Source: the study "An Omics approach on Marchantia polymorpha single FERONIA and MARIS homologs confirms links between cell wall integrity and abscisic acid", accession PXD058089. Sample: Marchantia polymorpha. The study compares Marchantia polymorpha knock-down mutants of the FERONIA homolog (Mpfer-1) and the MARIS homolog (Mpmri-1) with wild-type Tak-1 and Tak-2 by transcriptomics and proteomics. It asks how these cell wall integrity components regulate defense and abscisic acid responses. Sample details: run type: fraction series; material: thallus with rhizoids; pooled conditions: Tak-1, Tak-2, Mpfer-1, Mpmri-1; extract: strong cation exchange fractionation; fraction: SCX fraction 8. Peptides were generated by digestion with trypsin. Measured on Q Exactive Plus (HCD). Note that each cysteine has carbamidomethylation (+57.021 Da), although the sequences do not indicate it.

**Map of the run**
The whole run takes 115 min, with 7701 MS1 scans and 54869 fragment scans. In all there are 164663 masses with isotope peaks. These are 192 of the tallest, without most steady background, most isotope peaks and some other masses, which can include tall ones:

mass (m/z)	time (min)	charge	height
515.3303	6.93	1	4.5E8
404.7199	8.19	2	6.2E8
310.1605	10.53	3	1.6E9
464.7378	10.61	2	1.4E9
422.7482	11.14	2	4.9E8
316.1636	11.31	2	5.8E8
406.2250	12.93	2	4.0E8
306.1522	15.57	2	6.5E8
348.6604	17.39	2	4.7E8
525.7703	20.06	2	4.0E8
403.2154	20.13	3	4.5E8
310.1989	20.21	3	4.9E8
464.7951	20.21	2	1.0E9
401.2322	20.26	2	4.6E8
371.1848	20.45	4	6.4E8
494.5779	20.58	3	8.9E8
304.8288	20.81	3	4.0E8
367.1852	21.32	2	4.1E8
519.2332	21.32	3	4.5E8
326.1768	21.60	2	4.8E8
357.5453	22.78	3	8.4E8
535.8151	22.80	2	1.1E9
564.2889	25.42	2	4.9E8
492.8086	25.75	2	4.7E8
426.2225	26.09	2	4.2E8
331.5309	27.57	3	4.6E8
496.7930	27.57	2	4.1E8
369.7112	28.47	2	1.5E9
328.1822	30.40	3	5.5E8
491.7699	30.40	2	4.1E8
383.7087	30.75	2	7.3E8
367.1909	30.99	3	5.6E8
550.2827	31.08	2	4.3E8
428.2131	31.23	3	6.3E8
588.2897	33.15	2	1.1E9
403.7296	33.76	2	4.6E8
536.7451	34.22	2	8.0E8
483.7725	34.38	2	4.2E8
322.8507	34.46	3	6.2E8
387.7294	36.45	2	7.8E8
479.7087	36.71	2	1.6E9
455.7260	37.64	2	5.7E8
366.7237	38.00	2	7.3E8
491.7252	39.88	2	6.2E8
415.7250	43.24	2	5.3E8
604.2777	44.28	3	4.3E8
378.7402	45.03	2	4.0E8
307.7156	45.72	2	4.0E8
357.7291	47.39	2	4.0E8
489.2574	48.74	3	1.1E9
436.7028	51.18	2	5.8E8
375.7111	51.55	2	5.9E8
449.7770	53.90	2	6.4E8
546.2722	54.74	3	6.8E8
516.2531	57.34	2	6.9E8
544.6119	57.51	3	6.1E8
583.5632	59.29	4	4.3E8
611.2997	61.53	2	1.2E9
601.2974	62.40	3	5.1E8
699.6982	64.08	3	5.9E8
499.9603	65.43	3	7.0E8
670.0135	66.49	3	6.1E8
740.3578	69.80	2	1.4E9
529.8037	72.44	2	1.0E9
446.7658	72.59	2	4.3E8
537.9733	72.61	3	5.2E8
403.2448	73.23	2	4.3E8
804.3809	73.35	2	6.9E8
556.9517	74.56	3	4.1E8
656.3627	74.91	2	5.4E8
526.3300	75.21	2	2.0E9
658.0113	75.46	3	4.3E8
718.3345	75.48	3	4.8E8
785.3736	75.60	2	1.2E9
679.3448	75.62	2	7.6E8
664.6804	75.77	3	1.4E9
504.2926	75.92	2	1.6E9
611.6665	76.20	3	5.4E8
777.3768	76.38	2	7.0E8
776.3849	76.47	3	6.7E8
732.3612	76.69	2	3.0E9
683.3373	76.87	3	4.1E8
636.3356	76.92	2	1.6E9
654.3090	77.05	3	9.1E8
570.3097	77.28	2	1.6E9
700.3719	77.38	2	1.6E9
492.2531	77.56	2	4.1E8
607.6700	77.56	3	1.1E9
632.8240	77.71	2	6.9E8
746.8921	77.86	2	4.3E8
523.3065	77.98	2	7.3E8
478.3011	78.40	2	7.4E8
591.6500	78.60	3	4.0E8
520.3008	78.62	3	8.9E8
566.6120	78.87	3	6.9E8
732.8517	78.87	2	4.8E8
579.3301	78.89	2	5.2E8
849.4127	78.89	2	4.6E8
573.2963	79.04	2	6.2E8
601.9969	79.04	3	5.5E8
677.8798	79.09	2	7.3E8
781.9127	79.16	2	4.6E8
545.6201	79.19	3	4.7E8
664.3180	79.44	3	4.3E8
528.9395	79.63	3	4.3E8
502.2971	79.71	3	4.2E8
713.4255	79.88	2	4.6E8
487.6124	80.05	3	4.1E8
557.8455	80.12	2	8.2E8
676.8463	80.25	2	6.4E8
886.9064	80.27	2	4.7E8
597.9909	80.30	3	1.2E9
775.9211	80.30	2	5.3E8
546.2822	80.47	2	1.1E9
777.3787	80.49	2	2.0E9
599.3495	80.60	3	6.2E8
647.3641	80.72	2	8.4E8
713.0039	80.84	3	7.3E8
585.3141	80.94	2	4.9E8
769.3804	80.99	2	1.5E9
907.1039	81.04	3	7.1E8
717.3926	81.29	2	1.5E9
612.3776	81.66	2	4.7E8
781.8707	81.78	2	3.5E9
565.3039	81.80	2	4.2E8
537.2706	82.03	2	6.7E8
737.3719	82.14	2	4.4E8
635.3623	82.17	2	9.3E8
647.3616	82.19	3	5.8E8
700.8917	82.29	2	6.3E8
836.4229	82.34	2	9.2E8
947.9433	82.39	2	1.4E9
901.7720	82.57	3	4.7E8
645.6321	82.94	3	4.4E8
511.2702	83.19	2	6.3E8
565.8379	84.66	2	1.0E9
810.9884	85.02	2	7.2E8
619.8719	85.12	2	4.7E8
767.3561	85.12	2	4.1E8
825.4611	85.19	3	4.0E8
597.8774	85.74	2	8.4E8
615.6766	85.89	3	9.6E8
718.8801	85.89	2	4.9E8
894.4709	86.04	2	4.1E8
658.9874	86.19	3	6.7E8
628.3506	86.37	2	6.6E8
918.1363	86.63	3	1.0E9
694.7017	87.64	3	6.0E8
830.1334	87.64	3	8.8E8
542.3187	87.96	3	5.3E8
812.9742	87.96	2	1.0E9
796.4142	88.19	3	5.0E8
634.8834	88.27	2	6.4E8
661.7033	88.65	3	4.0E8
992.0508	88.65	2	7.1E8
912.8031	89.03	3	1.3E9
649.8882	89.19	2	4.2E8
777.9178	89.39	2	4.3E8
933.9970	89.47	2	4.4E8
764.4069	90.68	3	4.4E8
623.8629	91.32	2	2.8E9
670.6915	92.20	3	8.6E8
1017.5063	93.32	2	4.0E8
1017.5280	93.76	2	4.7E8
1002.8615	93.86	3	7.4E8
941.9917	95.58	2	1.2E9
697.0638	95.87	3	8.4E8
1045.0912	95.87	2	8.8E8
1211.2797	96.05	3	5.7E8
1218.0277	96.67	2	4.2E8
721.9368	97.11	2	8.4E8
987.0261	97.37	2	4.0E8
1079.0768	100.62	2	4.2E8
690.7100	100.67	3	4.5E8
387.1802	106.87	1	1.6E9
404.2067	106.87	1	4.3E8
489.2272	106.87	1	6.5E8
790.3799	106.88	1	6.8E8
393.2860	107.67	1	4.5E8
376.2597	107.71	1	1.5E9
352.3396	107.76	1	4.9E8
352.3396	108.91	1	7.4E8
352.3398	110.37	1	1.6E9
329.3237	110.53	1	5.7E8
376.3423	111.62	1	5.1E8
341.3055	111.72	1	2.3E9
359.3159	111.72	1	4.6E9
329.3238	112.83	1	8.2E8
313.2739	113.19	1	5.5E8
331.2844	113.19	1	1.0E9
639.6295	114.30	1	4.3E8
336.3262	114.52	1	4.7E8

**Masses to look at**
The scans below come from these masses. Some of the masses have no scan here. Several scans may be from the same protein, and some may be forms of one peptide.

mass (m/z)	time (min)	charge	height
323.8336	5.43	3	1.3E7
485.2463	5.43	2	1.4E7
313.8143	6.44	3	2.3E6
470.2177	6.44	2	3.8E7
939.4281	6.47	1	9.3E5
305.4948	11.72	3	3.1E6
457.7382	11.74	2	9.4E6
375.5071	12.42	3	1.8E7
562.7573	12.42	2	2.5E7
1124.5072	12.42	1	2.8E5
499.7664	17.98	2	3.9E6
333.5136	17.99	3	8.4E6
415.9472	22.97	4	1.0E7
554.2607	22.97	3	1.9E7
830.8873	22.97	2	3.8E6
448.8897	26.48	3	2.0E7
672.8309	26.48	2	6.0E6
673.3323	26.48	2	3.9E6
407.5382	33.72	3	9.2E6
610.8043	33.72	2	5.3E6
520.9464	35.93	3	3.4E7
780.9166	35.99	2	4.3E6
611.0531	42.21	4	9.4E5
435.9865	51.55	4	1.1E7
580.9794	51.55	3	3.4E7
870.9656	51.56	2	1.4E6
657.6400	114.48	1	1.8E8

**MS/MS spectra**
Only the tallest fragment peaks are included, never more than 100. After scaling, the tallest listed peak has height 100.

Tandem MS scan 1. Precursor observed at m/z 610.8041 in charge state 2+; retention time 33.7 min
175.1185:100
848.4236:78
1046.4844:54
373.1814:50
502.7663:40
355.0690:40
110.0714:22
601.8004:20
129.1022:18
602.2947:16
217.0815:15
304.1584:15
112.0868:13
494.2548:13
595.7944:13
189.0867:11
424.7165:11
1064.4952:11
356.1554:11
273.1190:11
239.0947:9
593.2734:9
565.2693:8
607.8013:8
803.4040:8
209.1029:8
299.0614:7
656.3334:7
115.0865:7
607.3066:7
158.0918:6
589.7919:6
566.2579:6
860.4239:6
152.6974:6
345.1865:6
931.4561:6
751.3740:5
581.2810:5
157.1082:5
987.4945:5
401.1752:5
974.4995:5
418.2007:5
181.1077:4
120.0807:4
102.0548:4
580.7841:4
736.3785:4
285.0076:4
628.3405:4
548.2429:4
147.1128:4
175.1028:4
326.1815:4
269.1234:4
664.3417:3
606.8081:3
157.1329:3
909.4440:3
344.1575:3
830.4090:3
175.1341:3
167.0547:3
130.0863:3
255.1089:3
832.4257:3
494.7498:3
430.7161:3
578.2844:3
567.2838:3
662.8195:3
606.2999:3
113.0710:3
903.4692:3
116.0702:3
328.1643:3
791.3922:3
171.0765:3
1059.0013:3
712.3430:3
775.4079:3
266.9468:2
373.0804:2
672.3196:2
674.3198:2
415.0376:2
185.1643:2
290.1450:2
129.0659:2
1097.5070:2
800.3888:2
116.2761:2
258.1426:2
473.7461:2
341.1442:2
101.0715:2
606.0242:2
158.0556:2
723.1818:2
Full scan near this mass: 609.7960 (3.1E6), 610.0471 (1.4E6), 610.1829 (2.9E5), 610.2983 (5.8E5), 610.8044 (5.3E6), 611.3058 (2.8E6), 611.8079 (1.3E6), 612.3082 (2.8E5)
Candidate sequences:
1) SERPSVFGADR (confident)
From: Eukaryotic translation initiation factor 3 subunit A (Mp_4g02610, A0AAF6B5K3)
Matched peaks: 175.12 y1; 848.42 y8; 1046.48 b10; 373.18 b3; 502.77 y9++; 601.80 precursor-H2O++; 602.29 precursor-NH3++; 217.08 b2; 112.09 immonium R-NH3; 494.25 y9-NH3++; 189.09 a2; 424.72 y8++; 356.16 b3-NH3; 273.12 y2-NH3; 565.27 y5; 803.40 b7; 656.33 b6; 158.09 y1-NH3; 860.42 b8; 345.19 a3; 931.46 b9; 751.37 y7; 157.11 y1-H2O; 987.49 y9-NH3; 401.18 y4-NH3; 418.20 y4; 120.08 immonium F; 102.05 immonium E; 628.34 a6; 548.24 y5-NH3; 664.34 y6; 344.16 y3-NH3; 830.41 y8-H2O; 832.43 a8; 430.72 b8++; 567.28 y10++; 903.47 a9; 775.41 a7; 290.15 y2; 129.07 internal GA; 101.07 internal GA-CO

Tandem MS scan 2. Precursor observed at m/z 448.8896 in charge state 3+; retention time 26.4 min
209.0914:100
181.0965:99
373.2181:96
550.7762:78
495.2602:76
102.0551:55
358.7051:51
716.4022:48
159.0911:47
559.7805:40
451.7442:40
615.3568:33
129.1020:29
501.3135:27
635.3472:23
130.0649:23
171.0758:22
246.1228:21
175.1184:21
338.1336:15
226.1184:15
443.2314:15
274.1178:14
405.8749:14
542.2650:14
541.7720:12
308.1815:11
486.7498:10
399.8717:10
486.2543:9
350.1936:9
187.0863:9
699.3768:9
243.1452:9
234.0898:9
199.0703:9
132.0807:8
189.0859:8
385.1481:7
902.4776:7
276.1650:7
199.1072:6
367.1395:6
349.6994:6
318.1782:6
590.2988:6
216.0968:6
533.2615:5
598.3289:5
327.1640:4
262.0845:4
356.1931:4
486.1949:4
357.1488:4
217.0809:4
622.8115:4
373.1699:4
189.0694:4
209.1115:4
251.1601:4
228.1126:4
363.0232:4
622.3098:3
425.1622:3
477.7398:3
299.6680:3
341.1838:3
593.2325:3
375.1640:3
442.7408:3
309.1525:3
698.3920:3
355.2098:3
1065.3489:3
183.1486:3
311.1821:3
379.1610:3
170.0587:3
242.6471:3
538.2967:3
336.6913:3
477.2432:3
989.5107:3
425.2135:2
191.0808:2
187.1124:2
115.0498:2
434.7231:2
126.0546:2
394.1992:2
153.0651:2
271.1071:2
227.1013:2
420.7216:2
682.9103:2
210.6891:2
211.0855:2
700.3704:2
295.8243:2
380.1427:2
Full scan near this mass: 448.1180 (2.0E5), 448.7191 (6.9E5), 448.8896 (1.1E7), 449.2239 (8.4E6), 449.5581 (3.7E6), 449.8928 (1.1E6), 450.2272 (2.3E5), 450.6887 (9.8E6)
Candidate sequences:
1) EPESWTNKPTR (confident)
From: Eukaryotic translation initiation factor 3 subunit A (Mp_4g02610, A0AAF6B5K3)
Matched peaks: 209.09 b2-H2O; 373.22 y3; 550.78 y9-H2O++; 495.26 y8++; 102.06 a1; 358.71 y6++; 716.40 y6; 159.09 immonium W; 559.78 y9++; 451.74 y7++; 615.36 y5; 501.31 y4; 246.12 internal SW-CO; 175.12 y1; 338.13 b3-H2O; 443.23 y7-NH3++; 274.12 internal SW; 405.87 y10+++; 308.18 y5++; 486.75 y8-NH3++; 486.25 y8-H2O++; 350.19 y6-NH3++; 699.38 y6-NH3; 243.15 internal NK; 199.07 internal ES-H2O; 189.09 internal ES-CO; 902.48 y7; 276.17 y2; 199.11 a2; 349.70 y6-H2O++; 216.10 internal TN; 598.33 y5-NH3; 356.19 y3-NH3; 217.08 internal ES; 251.16 y4++; 425.16 b4-H2O; 299.67 y5-NH3++; 375.16 internal SWT; 442.74 y7-H2O++; 698.39 y6-H2O; 355.21 y3-H2O; 242.65 y4-NH3++; 989.51 y8; 187.11 y3++; 227.10 b2

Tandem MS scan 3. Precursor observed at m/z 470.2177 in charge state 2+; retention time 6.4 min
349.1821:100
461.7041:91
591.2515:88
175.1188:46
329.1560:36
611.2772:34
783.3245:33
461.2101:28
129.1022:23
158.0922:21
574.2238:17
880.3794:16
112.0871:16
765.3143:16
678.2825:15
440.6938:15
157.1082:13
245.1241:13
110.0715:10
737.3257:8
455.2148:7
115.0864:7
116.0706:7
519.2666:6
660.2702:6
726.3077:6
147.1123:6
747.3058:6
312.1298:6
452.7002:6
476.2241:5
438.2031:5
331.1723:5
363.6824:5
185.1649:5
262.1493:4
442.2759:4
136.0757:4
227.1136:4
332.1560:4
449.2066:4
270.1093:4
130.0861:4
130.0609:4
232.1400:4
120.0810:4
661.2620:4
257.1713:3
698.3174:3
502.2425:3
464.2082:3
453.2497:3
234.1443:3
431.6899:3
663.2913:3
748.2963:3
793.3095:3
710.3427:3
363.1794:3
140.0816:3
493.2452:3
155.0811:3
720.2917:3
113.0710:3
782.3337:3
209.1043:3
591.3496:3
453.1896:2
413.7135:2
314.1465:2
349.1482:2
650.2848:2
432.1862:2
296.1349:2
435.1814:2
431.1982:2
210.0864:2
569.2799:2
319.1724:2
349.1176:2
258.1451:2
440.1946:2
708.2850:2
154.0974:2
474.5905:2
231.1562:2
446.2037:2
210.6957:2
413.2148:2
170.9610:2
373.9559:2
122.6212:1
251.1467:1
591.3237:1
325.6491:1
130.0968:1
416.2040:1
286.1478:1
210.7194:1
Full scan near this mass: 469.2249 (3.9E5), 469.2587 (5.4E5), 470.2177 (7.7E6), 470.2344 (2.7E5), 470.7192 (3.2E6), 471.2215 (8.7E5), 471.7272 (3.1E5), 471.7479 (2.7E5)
Candidate sequences:
1) RGDFDSSR (confident)
From: Eukaryotic translation initiation factor 3 subunit A (Mp_4g02610, A0AAF6B5K3)
Matched peaks: 349.18 y3; 461.70 precursor-NH3++; 591.25 b5; 175.12 y1; 329.16 b3; 611.28 y5; 783.32 y7; 461.21 precursor-H2O++; 158.09 y1-NH3; 574.22 b5-NH3; 112.09 immonium R-NH3; 765.31 b7; 678.28 b6; 157.11 y1-H2O; 245.12 y2-NH3; 660.27 b6-H2O; 726.31 y6; 747.31 b7-H2O; 312.13 b3-NH3; 476.22 b4; 331.17 y3-H2O; 262.15 y2; 332.16 y3-NH3; 120.08 immonium F; 661.26 b6-NH3; 464.21 y4; 650.28 a6

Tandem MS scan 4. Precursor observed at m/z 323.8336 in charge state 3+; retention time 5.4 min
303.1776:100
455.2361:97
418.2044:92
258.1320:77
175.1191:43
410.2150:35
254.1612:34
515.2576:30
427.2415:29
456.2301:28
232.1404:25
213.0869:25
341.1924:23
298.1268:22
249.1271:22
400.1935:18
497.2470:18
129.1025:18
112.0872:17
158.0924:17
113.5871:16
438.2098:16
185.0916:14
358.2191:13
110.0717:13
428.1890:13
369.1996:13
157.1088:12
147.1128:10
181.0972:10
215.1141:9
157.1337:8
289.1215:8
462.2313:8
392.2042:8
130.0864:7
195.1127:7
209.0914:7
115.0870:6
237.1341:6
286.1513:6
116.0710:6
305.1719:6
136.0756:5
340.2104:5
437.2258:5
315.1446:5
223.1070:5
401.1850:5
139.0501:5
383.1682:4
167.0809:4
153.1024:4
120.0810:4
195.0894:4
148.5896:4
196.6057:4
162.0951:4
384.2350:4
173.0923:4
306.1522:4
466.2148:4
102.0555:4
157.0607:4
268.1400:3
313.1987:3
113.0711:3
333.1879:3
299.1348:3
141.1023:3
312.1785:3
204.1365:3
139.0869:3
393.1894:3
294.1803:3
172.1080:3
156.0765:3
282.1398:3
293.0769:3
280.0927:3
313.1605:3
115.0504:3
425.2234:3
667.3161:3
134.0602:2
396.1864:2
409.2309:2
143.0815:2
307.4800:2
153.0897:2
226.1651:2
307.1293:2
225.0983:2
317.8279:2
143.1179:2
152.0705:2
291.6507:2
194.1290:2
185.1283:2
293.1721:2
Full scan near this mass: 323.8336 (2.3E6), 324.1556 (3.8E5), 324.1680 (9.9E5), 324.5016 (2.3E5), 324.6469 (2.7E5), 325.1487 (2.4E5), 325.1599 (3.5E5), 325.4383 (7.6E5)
Candidate sequences:
1) RPSNPDAGR (confident)
From: Eukaryotic translation initiation factor 3 subunit A (Mp_4g02610, A0AAF6B5K3)
Matched peaks: 303.18 y3; 455.24 b4; 418.20 y4; 258.13 y5++; 175.12 y1; 254.16 b2; 515.26 y5; 427.24 a4; 232.14 y2; 213.09 internal PD; 341.19 b3; 249.13 y5-H2O++; 400.19 y4-H2O; 497.25 y5-H2O; 112.09 immonium R-NH3; 158.09 y1-NH3; 438.21 b4-NH3; 185.09 internal PS; 157.11 y1-H2O; 215.11 y2-NH3; 237.13 b2-NH3; 286.15 y3-NH3; 437.23 b4-H2O; 167.08 internal PS-H2O; 162.10 b3-H2O++; 306.15 y6-H2O++; 313.20 a3; 299.13 internal PSN; 667.32 b6; 396.19 internal PSNP; 226.17 a2; 317.83 precursor-H2O+++

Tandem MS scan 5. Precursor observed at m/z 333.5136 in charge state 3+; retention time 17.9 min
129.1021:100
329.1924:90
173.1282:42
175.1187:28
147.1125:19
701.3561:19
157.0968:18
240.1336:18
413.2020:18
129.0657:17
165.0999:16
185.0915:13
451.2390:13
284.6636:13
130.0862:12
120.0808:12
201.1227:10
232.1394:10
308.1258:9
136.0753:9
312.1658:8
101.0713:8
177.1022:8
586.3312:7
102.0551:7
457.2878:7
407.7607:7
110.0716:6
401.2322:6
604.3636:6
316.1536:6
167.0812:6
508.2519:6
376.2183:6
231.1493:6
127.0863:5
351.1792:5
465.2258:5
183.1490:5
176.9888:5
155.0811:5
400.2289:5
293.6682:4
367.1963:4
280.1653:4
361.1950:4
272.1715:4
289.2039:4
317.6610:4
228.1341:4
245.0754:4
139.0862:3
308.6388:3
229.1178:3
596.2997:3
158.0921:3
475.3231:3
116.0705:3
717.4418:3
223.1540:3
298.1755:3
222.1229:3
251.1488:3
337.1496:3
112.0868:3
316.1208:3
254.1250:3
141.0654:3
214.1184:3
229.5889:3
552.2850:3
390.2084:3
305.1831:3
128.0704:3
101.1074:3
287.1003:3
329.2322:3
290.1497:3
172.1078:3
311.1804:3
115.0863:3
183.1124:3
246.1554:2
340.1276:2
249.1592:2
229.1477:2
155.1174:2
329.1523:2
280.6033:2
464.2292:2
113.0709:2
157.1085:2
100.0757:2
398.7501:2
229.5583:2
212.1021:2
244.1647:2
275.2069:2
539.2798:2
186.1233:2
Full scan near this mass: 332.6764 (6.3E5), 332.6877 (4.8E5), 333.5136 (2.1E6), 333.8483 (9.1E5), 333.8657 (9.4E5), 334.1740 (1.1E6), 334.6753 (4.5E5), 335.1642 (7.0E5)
Candidate sequences:
1) PSLDEKPGR (confident)
From: Eukaryotic translation initiation factor 3 subunit A (Mp_4g02610, A0AAF6B5K3)
Matched peaks: 329.19 y3; 175.12 y1; 701.36 y6; 157.10 a2; 413.20 b4; 165.10 y3++; 185.09 b2; 451.24 y8++; 284.66 y5-H2O++; 232.14 y2; 312.17 y3-NH3; 586.33 y5; 102.06 immonium E; 457.29 y4; 167.08 b2-H2O; 351.18 y6++; 293.67 y5++; 280.17 b3-H2O; 158.09 y1-NH3; 298.18 b3; 112.09 immonium R-NH3; 101.11 immonium K; 311.18 y3-H2O; 229.15 y4++; 157.11 y1-H2O

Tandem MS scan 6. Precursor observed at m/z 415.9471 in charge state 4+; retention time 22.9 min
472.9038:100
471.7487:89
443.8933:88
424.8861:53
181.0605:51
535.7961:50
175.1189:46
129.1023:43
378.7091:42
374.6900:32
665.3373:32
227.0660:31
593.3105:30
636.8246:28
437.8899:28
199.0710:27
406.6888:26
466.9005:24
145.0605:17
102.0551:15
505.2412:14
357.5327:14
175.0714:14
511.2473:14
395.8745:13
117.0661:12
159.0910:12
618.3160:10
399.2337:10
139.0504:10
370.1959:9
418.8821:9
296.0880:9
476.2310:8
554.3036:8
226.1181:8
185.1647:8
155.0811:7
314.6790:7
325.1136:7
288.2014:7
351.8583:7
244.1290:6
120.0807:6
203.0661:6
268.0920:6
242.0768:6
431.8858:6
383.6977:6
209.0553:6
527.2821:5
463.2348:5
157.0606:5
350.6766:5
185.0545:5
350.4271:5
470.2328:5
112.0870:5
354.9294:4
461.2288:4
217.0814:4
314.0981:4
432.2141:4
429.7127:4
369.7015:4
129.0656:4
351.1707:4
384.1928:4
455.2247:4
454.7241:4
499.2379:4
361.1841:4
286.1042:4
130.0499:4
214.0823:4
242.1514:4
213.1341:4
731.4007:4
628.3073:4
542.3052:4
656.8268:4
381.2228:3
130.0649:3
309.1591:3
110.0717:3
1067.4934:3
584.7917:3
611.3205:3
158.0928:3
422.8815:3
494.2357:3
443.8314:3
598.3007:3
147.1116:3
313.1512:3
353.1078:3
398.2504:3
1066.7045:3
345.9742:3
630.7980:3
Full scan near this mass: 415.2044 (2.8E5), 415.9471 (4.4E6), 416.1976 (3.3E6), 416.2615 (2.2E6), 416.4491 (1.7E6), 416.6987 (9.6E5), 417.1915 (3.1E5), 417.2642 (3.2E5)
Candidate sequences:
1) EDSGSDKWQRPAER (confident)
From: Eukaryotic translation initiation factor 3 subunit A (Mp_4g02610, A0AAF6B5K3)
Matched peaks: 472.90 y12+++; 471.75 y7++; 443.89 y11+++; 424.89 y10+++; 535.80 y8++; 175.12 y1; 378.71 y6++; 665.34 y11++; 227.07 b2-H2O; 593.31 y9++; 636.82 y10++; 145.06 internal SG; 102.06 a1; 357.53 y8+++; 175.07 internal DS-CO; 511.25 y13+++; 395.87 y9+++; 117.07 internal SG-CO; 159.09 immonium W; 370.20 y6-NH3++; 314.68 y5++; 244.13 internal DK; 203.07 internal DS; 527.28 y8-NH3++; 463.23 y7-NH3++; 185.05 internal DS-H2O; 112.09 immonium R-NH3; 354.93 y12++++; 217.08 a2; 314.10 b3-H2O; 369.70 y6-H2O++; 455.22 y4-NH3; 628.31 y10-NH3++; 656.83 y11-NH3++; 584.79 y9-NH3++; 611.32 y5-NH3; 158.09 y1-NH3

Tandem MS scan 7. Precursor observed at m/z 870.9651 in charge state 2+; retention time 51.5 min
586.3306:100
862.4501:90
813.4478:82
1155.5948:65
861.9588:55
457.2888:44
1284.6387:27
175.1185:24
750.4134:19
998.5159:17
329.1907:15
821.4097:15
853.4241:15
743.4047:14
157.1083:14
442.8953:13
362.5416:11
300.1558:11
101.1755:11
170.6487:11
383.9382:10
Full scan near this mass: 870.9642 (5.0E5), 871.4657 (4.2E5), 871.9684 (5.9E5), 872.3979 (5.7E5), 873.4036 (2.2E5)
Relative to scan 5, this peptide measures about 742.40 Da heavier. The peaks in common include that scan's y1, y3, y4 and y5. Shifted by that mass: that scan's b4 to 1155.59 (b11 here).
Candidate sequences:
1) DALLSSRPSLDEKPGR (fairly confident)
From: Eukaryotic translation initiation factor 3 subunit A (Mp_4g02610, A0AAF6B5K3)
Matched peaks: 586.33 y5; 862.45 precursor-NH3++; 813.45 y15++; 1155.59 b11; 861.96 precursor-H2O++; 457.29 y4; 1284.64 b12; 175.12 y1; 998.52 y9; 329.19 y3; 743.40 b7; 157.11 y1-H2O; 300.16 b3

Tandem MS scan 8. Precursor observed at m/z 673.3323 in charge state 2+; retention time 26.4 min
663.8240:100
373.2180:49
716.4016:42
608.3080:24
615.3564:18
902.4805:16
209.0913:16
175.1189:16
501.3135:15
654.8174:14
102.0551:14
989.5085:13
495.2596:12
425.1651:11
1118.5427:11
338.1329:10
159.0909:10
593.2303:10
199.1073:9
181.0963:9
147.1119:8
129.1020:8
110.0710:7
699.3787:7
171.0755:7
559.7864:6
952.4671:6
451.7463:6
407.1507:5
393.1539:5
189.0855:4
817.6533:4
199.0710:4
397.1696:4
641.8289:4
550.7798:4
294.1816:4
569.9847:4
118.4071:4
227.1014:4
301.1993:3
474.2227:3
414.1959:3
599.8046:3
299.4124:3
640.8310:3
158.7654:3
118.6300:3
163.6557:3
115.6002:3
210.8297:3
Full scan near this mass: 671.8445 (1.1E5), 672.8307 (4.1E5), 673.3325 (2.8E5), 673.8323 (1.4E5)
Candidate sequences:
1) EPESWTNKPTR isolated at M+1 (confident)
From: Eukaryotic translation initiation factor 3 subunit A (Mp_4g02610, A0AAF6B5K3)
Matched peaks: 663.82 precursor-H2O++; 373.22 y3; 716.40 y6; 608.31 y10++; 615.36 y5; 902.48 y7; 209.09 b2-H2O; 175.12 y1; 501.31 y4; 102.06 a1; 989.51 y8; 495.26 y8++; 425.17 b4-H2O; 1118.54 y9; 338.13 b3-H2O; 159.09 immonium W; 199.11 a2; 699.38 y6-NH3; 559.79 y9++; 451.75 y7++; 550.78 y9-H2O++; 227.10 b2

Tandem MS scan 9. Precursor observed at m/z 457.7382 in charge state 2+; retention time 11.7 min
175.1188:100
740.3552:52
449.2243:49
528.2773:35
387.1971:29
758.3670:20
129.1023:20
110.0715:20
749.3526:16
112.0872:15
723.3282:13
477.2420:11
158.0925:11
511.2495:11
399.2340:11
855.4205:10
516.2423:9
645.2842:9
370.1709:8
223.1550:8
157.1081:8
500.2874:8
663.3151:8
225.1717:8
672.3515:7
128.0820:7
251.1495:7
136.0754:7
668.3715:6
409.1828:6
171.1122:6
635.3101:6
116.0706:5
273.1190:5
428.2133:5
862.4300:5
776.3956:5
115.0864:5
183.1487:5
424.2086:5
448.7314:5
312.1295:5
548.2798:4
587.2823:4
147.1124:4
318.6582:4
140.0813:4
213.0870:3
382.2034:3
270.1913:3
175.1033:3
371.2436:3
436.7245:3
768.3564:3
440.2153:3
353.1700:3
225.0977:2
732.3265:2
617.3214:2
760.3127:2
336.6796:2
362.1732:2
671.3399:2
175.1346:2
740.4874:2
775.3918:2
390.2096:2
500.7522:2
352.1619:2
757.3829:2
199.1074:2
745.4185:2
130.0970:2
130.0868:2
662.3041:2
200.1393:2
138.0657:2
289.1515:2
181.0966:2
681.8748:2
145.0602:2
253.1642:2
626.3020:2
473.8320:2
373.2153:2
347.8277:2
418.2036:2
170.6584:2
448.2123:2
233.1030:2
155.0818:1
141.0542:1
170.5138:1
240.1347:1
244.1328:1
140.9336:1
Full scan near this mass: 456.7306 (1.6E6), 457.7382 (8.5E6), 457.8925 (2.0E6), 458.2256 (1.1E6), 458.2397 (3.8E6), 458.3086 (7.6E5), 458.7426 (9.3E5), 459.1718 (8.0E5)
Candidate sequences:
1) RLEEPDR (confident)
From: Eukaryotic translation initiation factor 3 subunit A (Mp_4g02610, A0AAF6B5K3)
Matched peaks: 175.12 y1; 740.36 b6; 449.22 precursor-NH3++; 528.28 b4; 387.20 y3; 758.37 y6; 112.09 immonium R-NH3; 723.33 b6-NH3; 158.09 y1-NH3; 511.25 b4-NH3; 399.23 b3; 516.24 y4; 645.28 y5; 370.17 y3-NH3; 157.11 y1-H2O; 273.12 y2-NH3; 448.73 precursor-H2O++; 213.09 internal PD; 382.20 b3-NH3; 270.19 b2; 371.24 a3; 362.17 b6-NH3++; 253.16 b2-NH3
Likely interfering peptide: TPSSHINSASSQR (3+, m/z 457.89): 199.11 b2; 390.21 y3; 477.24 y4; 548.28 y5; 635.31 y6; 749.35 y7

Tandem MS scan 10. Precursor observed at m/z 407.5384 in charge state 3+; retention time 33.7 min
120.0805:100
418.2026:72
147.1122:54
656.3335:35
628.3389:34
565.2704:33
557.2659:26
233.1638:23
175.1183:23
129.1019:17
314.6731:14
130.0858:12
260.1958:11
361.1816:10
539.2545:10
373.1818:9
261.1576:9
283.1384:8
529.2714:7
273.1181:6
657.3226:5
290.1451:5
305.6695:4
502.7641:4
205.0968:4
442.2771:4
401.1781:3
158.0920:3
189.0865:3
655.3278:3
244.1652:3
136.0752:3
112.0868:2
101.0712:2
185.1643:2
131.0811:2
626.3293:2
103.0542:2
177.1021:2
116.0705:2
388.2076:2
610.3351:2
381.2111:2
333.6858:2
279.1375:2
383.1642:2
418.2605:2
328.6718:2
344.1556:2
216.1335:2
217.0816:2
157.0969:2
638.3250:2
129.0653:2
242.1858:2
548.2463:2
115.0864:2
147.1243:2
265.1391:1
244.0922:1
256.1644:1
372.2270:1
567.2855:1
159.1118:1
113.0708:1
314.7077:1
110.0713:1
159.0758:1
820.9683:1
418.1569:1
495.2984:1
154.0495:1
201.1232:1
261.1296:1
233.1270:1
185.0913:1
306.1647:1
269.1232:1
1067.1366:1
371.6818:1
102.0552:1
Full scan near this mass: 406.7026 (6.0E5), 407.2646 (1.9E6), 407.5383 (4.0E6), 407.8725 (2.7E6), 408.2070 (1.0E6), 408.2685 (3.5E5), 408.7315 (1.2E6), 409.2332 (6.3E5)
Same neutral mass as scan 1, at another charge and at about the same time. Shared peaks include scan 1's b3, b6, y1, y2, y4, y5, y9++ and y10++.
Candidate sequences:
1) SERPSVFGADR (confident)
From: Eukaryotic translation initiation factor 3 subunit A (Mp_4g02610, A0AAF6B5K3)
Matched peaks: 120.08 immonium F; 418.20 y4; 656.33 b6; 628.34 a6; 565.27 y5; 557.27 b5; 175.12 y1; 361.18 y3; 539.25 b5-H2O; 373.18 b3; 283.14 y5++; 529.27 a5; 273.12 y2-NH3; 290.15 y2; 502.76 y9++; 205.10 internal FG; 401.18 y4-NH3; 158.09 y1-NH3; 189.09 a2; 112.09 immonium R-NH3; 101.07 internal GA-CO; 177.10 internal FG-CO; 279.14 b5++; 328.67 b6++; 344.16 y3-NH3; 217.08 b2; 157.10 internal PS-CO; 638.33 b6-H2O; 129.07 internal GA; 548.25 y5-NH3; 244.09 internal GAD; 567.29 y10++; 185.09 internal PS; 102.06 immonium E

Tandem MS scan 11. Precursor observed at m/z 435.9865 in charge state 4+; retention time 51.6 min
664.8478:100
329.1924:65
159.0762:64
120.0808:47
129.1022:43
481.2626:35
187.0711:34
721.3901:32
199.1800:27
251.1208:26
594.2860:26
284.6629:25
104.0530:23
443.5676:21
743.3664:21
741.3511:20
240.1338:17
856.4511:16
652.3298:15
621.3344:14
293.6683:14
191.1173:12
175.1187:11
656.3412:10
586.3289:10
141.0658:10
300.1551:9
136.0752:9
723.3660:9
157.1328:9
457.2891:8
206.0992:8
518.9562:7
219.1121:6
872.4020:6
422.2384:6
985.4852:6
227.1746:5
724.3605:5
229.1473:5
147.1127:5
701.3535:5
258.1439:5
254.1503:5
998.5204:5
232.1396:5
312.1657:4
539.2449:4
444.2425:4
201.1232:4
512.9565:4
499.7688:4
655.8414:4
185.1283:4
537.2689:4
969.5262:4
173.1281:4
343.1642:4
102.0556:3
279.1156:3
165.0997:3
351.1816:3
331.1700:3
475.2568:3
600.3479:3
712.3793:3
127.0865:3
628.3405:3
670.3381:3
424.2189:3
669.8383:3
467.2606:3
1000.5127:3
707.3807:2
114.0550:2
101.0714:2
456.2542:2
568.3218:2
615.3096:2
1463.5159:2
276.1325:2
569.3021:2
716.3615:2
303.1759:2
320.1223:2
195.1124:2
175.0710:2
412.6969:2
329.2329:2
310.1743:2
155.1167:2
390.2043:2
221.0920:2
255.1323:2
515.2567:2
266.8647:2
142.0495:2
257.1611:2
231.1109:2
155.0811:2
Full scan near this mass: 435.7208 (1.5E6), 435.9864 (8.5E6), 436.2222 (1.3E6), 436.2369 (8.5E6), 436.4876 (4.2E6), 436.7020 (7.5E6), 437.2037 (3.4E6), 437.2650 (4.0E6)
Same neutral mass as scan 7, in a different charge state and at about the same time. Shared peaks include that scan's b3, y1, y3, y4, y5 and y9.
Candidate sequences:
1) DALLSSRPSLDEKPGR (confident)
From: Eukaryotic translation initiation factor 3 subunit A (Mp_4g02610, A0AAF6B5K3)
Matched peaks: 664.85 y12++; 329.19 y3; 159.08 a2; 481.26 y13+++; 187.07 b2; 721.39 y13++; 199.18 internal LL-CO; 284.66 y5-H2O++; 443.57 y12+++; 240.13 internal EK-H2O; 621.33 y11++; 293.67 y5++; 175.12 y1; 656.34 y12-NH3++; 586.33 y5; 300.16 b3; 157.13 internal AL-CO; 457.29 y4; 518.96 y14+++; 227.17 internal LL; 229.15 y4++; 701.35 y6; 258.14 internal EK; 998.52 y9; 232.14 y2; 312.17 y3-NH3; 201.12 internal LS; 499.77 y9++; 655.84 y12-H2O++; 185.13 internal AL; 173.13 internal LS-CO; 102.06 immonium E; 165.10 y3++; 351.18 y6++; 331.17 internal SSR; 712.38 y13-H2O++; 127.09 internal PG-CO; 670.34 internal PSLDEK; 568.32 y5-H2O; 175.07 internal SS; 155.08 internal PG
Likely interfering peptide: FALDNYK (2+, m/z 435.72): 147.11 y1; 219.11 b2; 310.17 y2; 424.22 y3; 539.24 y4; 652.33 y5; 723.37 y6

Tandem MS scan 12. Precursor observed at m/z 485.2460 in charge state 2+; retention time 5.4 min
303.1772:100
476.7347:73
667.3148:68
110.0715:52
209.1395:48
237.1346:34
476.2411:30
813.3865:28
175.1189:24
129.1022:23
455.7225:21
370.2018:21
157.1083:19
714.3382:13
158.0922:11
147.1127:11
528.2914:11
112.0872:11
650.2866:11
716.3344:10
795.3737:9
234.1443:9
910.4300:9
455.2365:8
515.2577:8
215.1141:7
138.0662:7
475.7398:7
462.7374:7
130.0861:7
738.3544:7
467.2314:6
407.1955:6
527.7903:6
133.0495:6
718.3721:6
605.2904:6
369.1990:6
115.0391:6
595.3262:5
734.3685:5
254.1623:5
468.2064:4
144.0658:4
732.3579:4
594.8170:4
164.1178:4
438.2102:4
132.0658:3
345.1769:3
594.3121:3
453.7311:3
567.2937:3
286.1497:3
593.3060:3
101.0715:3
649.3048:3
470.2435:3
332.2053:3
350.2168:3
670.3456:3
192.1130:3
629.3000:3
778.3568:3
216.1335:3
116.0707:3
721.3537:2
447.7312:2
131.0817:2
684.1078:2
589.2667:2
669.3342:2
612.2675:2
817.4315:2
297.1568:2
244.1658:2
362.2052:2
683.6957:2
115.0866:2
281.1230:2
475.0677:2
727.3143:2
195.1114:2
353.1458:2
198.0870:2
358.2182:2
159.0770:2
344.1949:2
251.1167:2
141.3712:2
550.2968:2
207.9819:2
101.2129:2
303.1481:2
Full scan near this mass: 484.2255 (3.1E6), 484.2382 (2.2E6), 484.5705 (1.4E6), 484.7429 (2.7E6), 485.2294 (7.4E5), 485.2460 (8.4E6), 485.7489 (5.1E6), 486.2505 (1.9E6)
The same neutral mass as scan 4, in a different charge state and at about the same time. Recurring here: that scan's b2, b4, b6, y1, y3 and y5.
Candidate sequences:
1) RPSNPDAGR (confident)
From: Eukaryotic translation initiation factor 3 subunit A (Mp_4g02610, A0AAF6B5K3)
Matched peaks: 303.18 y3; 476.73 precursor-NH3++; 667.31 b6; 237.13 b2-NH3; 476.24 precursor-H2O++; 813.39 y8; 175.12 y1; 157.11 y1-H2O; 158.09 y1-NH3; 112.09 immonium R-NH3; 650.29 b6-NH3; 716.33 y7; 795.37 b8; 455.24 b4; 515.26 y5; 215.11 y2-NH3; 738.35 b7; 407.20 y8++; 254.16 b2; 438.21 b4-NH3; 286.15 y3-NH3; 649.30 b6-H2O; 629.30 y6; 778.36 b8-NH3; 612.27 y6-NH3

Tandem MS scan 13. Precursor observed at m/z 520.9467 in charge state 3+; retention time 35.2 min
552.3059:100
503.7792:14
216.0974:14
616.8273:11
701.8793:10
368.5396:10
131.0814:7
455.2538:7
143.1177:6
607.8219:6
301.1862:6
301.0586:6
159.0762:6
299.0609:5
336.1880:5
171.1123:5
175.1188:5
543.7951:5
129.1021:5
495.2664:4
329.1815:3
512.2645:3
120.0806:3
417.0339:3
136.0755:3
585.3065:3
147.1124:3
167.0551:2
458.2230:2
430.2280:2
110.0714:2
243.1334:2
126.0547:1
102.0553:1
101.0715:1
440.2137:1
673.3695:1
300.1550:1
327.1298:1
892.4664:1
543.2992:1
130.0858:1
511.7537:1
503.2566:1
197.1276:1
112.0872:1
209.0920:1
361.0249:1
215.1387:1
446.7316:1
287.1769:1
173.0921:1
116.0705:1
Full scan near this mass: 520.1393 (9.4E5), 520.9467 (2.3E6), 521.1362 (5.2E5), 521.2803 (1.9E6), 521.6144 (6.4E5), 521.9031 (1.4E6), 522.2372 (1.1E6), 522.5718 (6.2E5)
Candidate sequences:
1) SAGLEPPPARPGAAGGR (confident)
From: Eukaryotic translation initiation factor 3 subunit A (Mp_4g02610, A0AAF6B5K3)
Matched peaks: 552.31 y12++; 503.78 y11++; 216.10 b3; 616.83 y13++; 701.88 y15++; 131.08 a2; 455.25 y10++; 143.12 internal GL-CO; 607.82 y13-H2O++; 301.19 a4; 159.08 b2; 171.11 internal GL; 175.12 y1; 543.80 y12-NH3++; 495.27 y11-NH3++; 329.18 b4; 585.31 y7; 458.22 b5; 430.23 a5; 243.13 internal LE; 102.06 immonium E; 440.21 b5-H2O; 673.37 y14++; 300.16 internal GLE; 892.47 y10-NH3; 112.09 immonium R-NH3; 215.14 internal LE-CO

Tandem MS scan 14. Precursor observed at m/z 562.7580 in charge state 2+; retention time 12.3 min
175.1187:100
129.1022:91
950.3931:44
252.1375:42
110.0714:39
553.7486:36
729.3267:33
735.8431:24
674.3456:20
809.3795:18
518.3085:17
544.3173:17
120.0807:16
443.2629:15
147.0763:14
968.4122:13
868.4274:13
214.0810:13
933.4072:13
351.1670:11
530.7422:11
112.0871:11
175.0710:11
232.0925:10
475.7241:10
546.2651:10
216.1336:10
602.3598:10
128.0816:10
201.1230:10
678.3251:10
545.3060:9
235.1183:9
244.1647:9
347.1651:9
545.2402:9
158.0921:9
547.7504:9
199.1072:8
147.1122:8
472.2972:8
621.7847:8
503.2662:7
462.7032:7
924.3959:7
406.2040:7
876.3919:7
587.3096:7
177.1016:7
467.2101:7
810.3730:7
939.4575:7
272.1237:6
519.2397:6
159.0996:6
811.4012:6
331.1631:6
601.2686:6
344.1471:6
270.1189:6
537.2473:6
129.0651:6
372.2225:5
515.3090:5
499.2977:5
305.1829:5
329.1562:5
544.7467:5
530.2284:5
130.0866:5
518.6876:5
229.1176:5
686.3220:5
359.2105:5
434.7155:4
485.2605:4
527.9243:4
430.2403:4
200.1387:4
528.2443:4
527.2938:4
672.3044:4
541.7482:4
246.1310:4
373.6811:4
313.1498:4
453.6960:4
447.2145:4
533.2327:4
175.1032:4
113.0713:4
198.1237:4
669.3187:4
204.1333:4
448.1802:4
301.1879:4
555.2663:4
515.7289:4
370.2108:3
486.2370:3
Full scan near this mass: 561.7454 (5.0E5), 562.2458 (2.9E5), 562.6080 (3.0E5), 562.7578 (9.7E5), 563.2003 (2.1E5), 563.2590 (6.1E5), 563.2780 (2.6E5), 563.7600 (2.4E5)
Candidate sequences:
1) SSGFGADRGDR (confident)
From: Eukaryotic translation initiation factor 3 subunit A (Mp_4g02610, A0AAF6B5K3)
Matched peaks: 175.12 y1; 950.39 b10; 553.75 precursor-H2O++; 729.33 y7-NH3; 120.08 immonium F; 147.08 a2; 214.08 b3-H2O; 933.41 y9-NH3; 112.09 immonium R-NH3; 175.07 b2; 232.09 b3; 475.72 y9++; 347.17 y3; 158.09 y1-NH3; 503.27 y4; 876.39 y8-NH3; 467.21 y9-NH3++; 519.24 y10++; 601.27 y5-NH3; 329.16 y3-H2O; 485.26 y4-H2O; 672.30 y6-NH3; 373.68 y7++; 447.21 y8++; 486.24 y4-NH3

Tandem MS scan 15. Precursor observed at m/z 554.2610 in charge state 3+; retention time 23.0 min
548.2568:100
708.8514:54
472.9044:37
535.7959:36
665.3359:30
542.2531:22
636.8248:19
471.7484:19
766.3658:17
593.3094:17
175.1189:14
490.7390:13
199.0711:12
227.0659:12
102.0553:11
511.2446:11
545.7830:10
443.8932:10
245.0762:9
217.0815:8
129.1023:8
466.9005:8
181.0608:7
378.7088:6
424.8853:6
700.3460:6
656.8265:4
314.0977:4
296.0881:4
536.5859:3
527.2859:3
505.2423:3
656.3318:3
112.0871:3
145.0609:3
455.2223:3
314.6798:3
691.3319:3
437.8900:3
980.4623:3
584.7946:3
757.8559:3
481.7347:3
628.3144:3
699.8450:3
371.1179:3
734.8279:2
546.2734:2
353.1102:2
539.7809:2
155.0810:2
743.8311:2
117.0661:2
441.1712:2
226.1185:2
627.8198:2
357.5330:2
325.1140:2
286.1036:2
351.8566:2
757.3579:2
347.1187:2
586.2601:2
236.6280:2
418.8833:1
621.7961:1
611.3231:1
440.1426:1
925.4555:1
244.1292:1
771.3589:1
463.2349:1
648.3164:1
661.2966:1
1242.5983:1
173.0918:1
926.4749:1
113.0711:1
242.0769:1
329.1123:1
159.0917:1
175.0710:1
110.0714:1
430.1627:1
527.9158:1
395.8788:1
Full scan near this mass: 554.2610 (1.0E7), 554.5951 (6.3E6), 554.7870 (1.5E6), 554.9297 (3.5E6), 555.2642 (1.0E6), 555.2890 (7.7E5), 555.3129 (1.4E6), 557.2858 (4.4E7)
The same neutral mass as scan 6, at another charge and at about the same time. Recurring here: that scan's y7++, y8++, y9++, y10++, y11++, y11+++, y12+++ and y13+++.
Candidate sequences:
1) EDSGSDKWQRPAER (confident)
From: Eukaryotic translation initiation factor 3 subunit A (Mp_4g02610, A0AAF6B5K3)
Matched peaks: 548.26 precursor-H2O+++; 708.85 y12++; 472.90 y12+++; 535.80 y8++; 665.34 y11++; 636.82 y10++; 471.75 y7++; 766.37 y13++; 593.31 y9++; 175.12 y1; 227.07 b2-H2O; 102.06 a1; 511.24 y13+++; 443.89 y11+++; 245.08 b2; 217.08 a2; 378.71 y6++; 656.83 y11-NH3++; 314.10 b3-H2O; 527.29 y8-NH3++; 656.33 y11-H2O++; 112.09 immonium R-NH3; 145.06 internal SG; 455.22 y4-NH3; 314.68 y5++; 584.79 y9-NH3++; 757.86 y13-NH3++; 628.31 y10-NH3++; 699.85 y12-H2O++; 371.12 b4-H2O; 734.83 b13-H2O++; 743.83 b13++; 117.07 internal SG-CO; 627.82 y10-H2O++; 757.36 y13-H2O++; 347.12 internal DSGS; 586.26 b10-H2O++; 236.63 y4++; 611.32 y5-NH3; 925.46 y7-NH3; 244.13 internal DK; 463.23 y7-NH3++; 159.09 immonium W

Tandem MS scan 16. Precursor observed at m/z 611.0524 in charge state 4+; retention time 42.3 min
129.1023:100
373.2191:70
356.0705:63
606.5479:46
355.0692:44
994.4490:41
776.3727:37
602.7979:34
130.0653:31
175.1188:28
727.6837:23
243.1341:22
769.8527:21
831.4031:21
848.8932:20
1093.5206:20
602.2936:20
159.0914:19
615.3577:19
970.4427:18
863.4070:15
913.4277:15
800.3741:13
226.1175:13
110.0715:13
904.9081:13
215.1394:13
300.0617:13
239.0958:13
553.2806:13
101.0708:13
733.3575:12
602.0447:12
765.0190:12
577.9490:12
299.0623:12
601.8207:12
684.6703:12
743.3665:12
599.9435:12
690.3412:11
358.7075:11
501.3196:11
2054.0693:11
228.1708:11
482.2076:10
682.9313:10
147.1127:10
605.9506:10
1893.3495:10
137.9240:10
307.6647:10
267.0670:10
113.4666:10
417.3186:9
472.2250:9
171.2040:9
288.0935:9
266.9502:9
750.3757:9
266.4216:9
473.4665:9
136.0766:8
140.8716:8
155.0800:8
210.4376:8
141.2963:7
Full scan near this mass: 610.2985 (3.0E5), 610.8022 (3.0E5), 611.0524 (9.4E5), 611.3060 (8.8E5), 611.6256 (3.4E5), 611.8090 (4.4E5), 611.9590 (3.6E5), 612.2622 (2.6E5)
Candidate sequences:
1) LEEPDRAEREPESWTNKPTR isolated at M+1 (fairly confident)
From: Eukaryotic translation initiation factor 3 subunit A (Mp_4g02610, A0AAF6B5K3)
Matched peaks: 373.22 y3; 606.55 precursor-NH3++++; 776.37 y19+++; 175.12 y1; 243.13 b2; 769.85 b13++; 159.09 immonium W; 615.36 y5; 970.44 b16++; 913.43 b15++; 904.91 b15-NH3++; 215.14 a2; 733.36 y18+++; 690.34 y17+++; 358.71 y6++; 501.32 y4

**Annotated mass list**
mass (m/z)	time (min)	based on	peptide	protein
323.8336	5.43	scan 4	RPSNPDAGR	Eukaryotic translation initiation factor 3 subunit A (A0AAF6B5K3)
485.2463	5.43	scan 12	RPSNPDAGR	Eukaryotic translation initiation factor 3 subunit A (A0AAF6B5K3)
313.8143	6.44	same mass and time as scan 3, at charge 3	RGDFDSSR	Eukaryotic translation initiation factor 3 subunit A (A0AAF6B5K3)
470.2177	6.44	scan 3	RGDFDSSR	Eukaryotic translation initiation factor 3 subunit A (A0AAF6B5K3)
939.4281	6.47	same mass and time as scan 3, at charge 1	RGDFDSSR	Eukaryotic translation initiation factor 3 subunit A (A0AAF6B5K3)
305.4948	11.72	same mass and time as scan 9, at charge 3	RLEEPDR	Eukaryotic translation initiation factor 3 subunit A (A0AAF6B5K3)
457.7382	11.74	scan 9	RLEEPDR	Eukaryotic translation initiation factor 3 subunit A (A0AAF6B5K3)
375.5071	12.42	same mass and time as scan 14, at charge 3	SSGFGADRGDR	Eukaryotic translation initiation factor 3 subunit A (A0AAF6B5K3)
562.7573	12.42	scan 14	SSGFGADRGDR	Eukaryotic translation initiation factor 3 subunit A (A0AAF6B5K3)
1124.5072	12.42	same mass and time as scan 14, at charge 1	SSGFGADRGDR	Eukaryotic translation initiation factor 3 subunit A (A0AAF6B5K3)
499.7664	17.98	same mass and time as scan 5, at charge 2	PSLDEKPGR	Eukaryotic translation initiation factor 3 subunit A (A0AAF6B5K3)
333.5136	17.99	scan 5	PSLDEKPGR	Eukaryotic translation initiation factor 3 subunit A (A0AAF6B5K3)
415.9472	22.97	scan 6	EDSGSDKWQRPAER	Eukaryotic translation initiation factor 3 subunit A (A0AAF6B5K3)
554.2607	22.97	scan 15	EDSGSDKWQRPAER	Eukaryotic translation initiation factor 3 subunit A (A0AAF6B5K3)
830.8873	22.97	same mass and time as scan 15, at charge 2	EDSGSDKWQRPAER	Eukaryotic translation initiation factor 3 subunit A (A0AAF6B5K3)
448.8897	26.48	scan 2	EPESWTNKPTR	Eukaryotic translation initiation factor 3 subunit A (A0AAF6B5K3)
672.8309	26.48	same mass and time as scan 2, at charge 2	EPESWTNKPTR	Eukaryotic translation initiation factor 3 subunit A (A0AAF6B5K3)
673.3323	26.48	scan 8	EPESWTNKPTR isolated at M+1	Eukaryotic translation initiation factor 3 subunit A (A0AAF6B5K3)
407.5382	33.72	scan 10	SERPSVFGADR	Eukaryotic translation initiation factor 3 subunit A (A0AAF6B5K3)
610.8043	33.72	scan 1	SERPSVFGADR	Eukaryotic translation initiation factor 3 subunit A (A0AAF6B5K3)
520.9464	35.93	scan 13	SAGLEPPPARPGAAGGR	Eukaryotic translation initiation factor 3 subunit A (A0AAF6B5K3)
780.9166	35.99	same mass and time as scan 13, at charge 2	SAGLEPPPARPGAAGGR	Eukaryotic translation initiation factor 3 subunit A (A0AAF6B5K3)
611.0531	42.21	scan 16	LEEPDRAEREPESWTNKPTR isolated at M+1	Eukaryotic translation initiation factor 3 subunit A (A0AAF6B5K3)
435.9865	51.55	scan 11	DALLSSRPSLDEKPGR	Eukaryotic translation initiation factor 3 subunit A (A0AAF6B5K3)
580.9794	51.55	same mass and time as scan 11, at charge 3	DALLSSRPSLDEKPGR	Eukaryotic translation initiation factor 3 subunit A (A0AAF6B5K3)
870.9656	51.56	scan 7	DALLSSRPSLDEKPGR	Eukaryotic translation initiation factor 3 subunit A (A0AAF6B5K3)
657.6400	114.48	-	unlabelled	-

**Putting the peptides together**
- Scans 1, 2, 3, 4, 5, 6, 7, 8, 9, 10, 11, 12, 13, 14, 15 and 16: 11 peptides of Eukaryotic translation initiation factor 3 subunit A (Mp_4g02610, A0AAF6B5K3). These scans cover residues 859-874, 883-903, 930-943, 976-1000, 1042-1063 and 1077-1085 of its 1094 residues.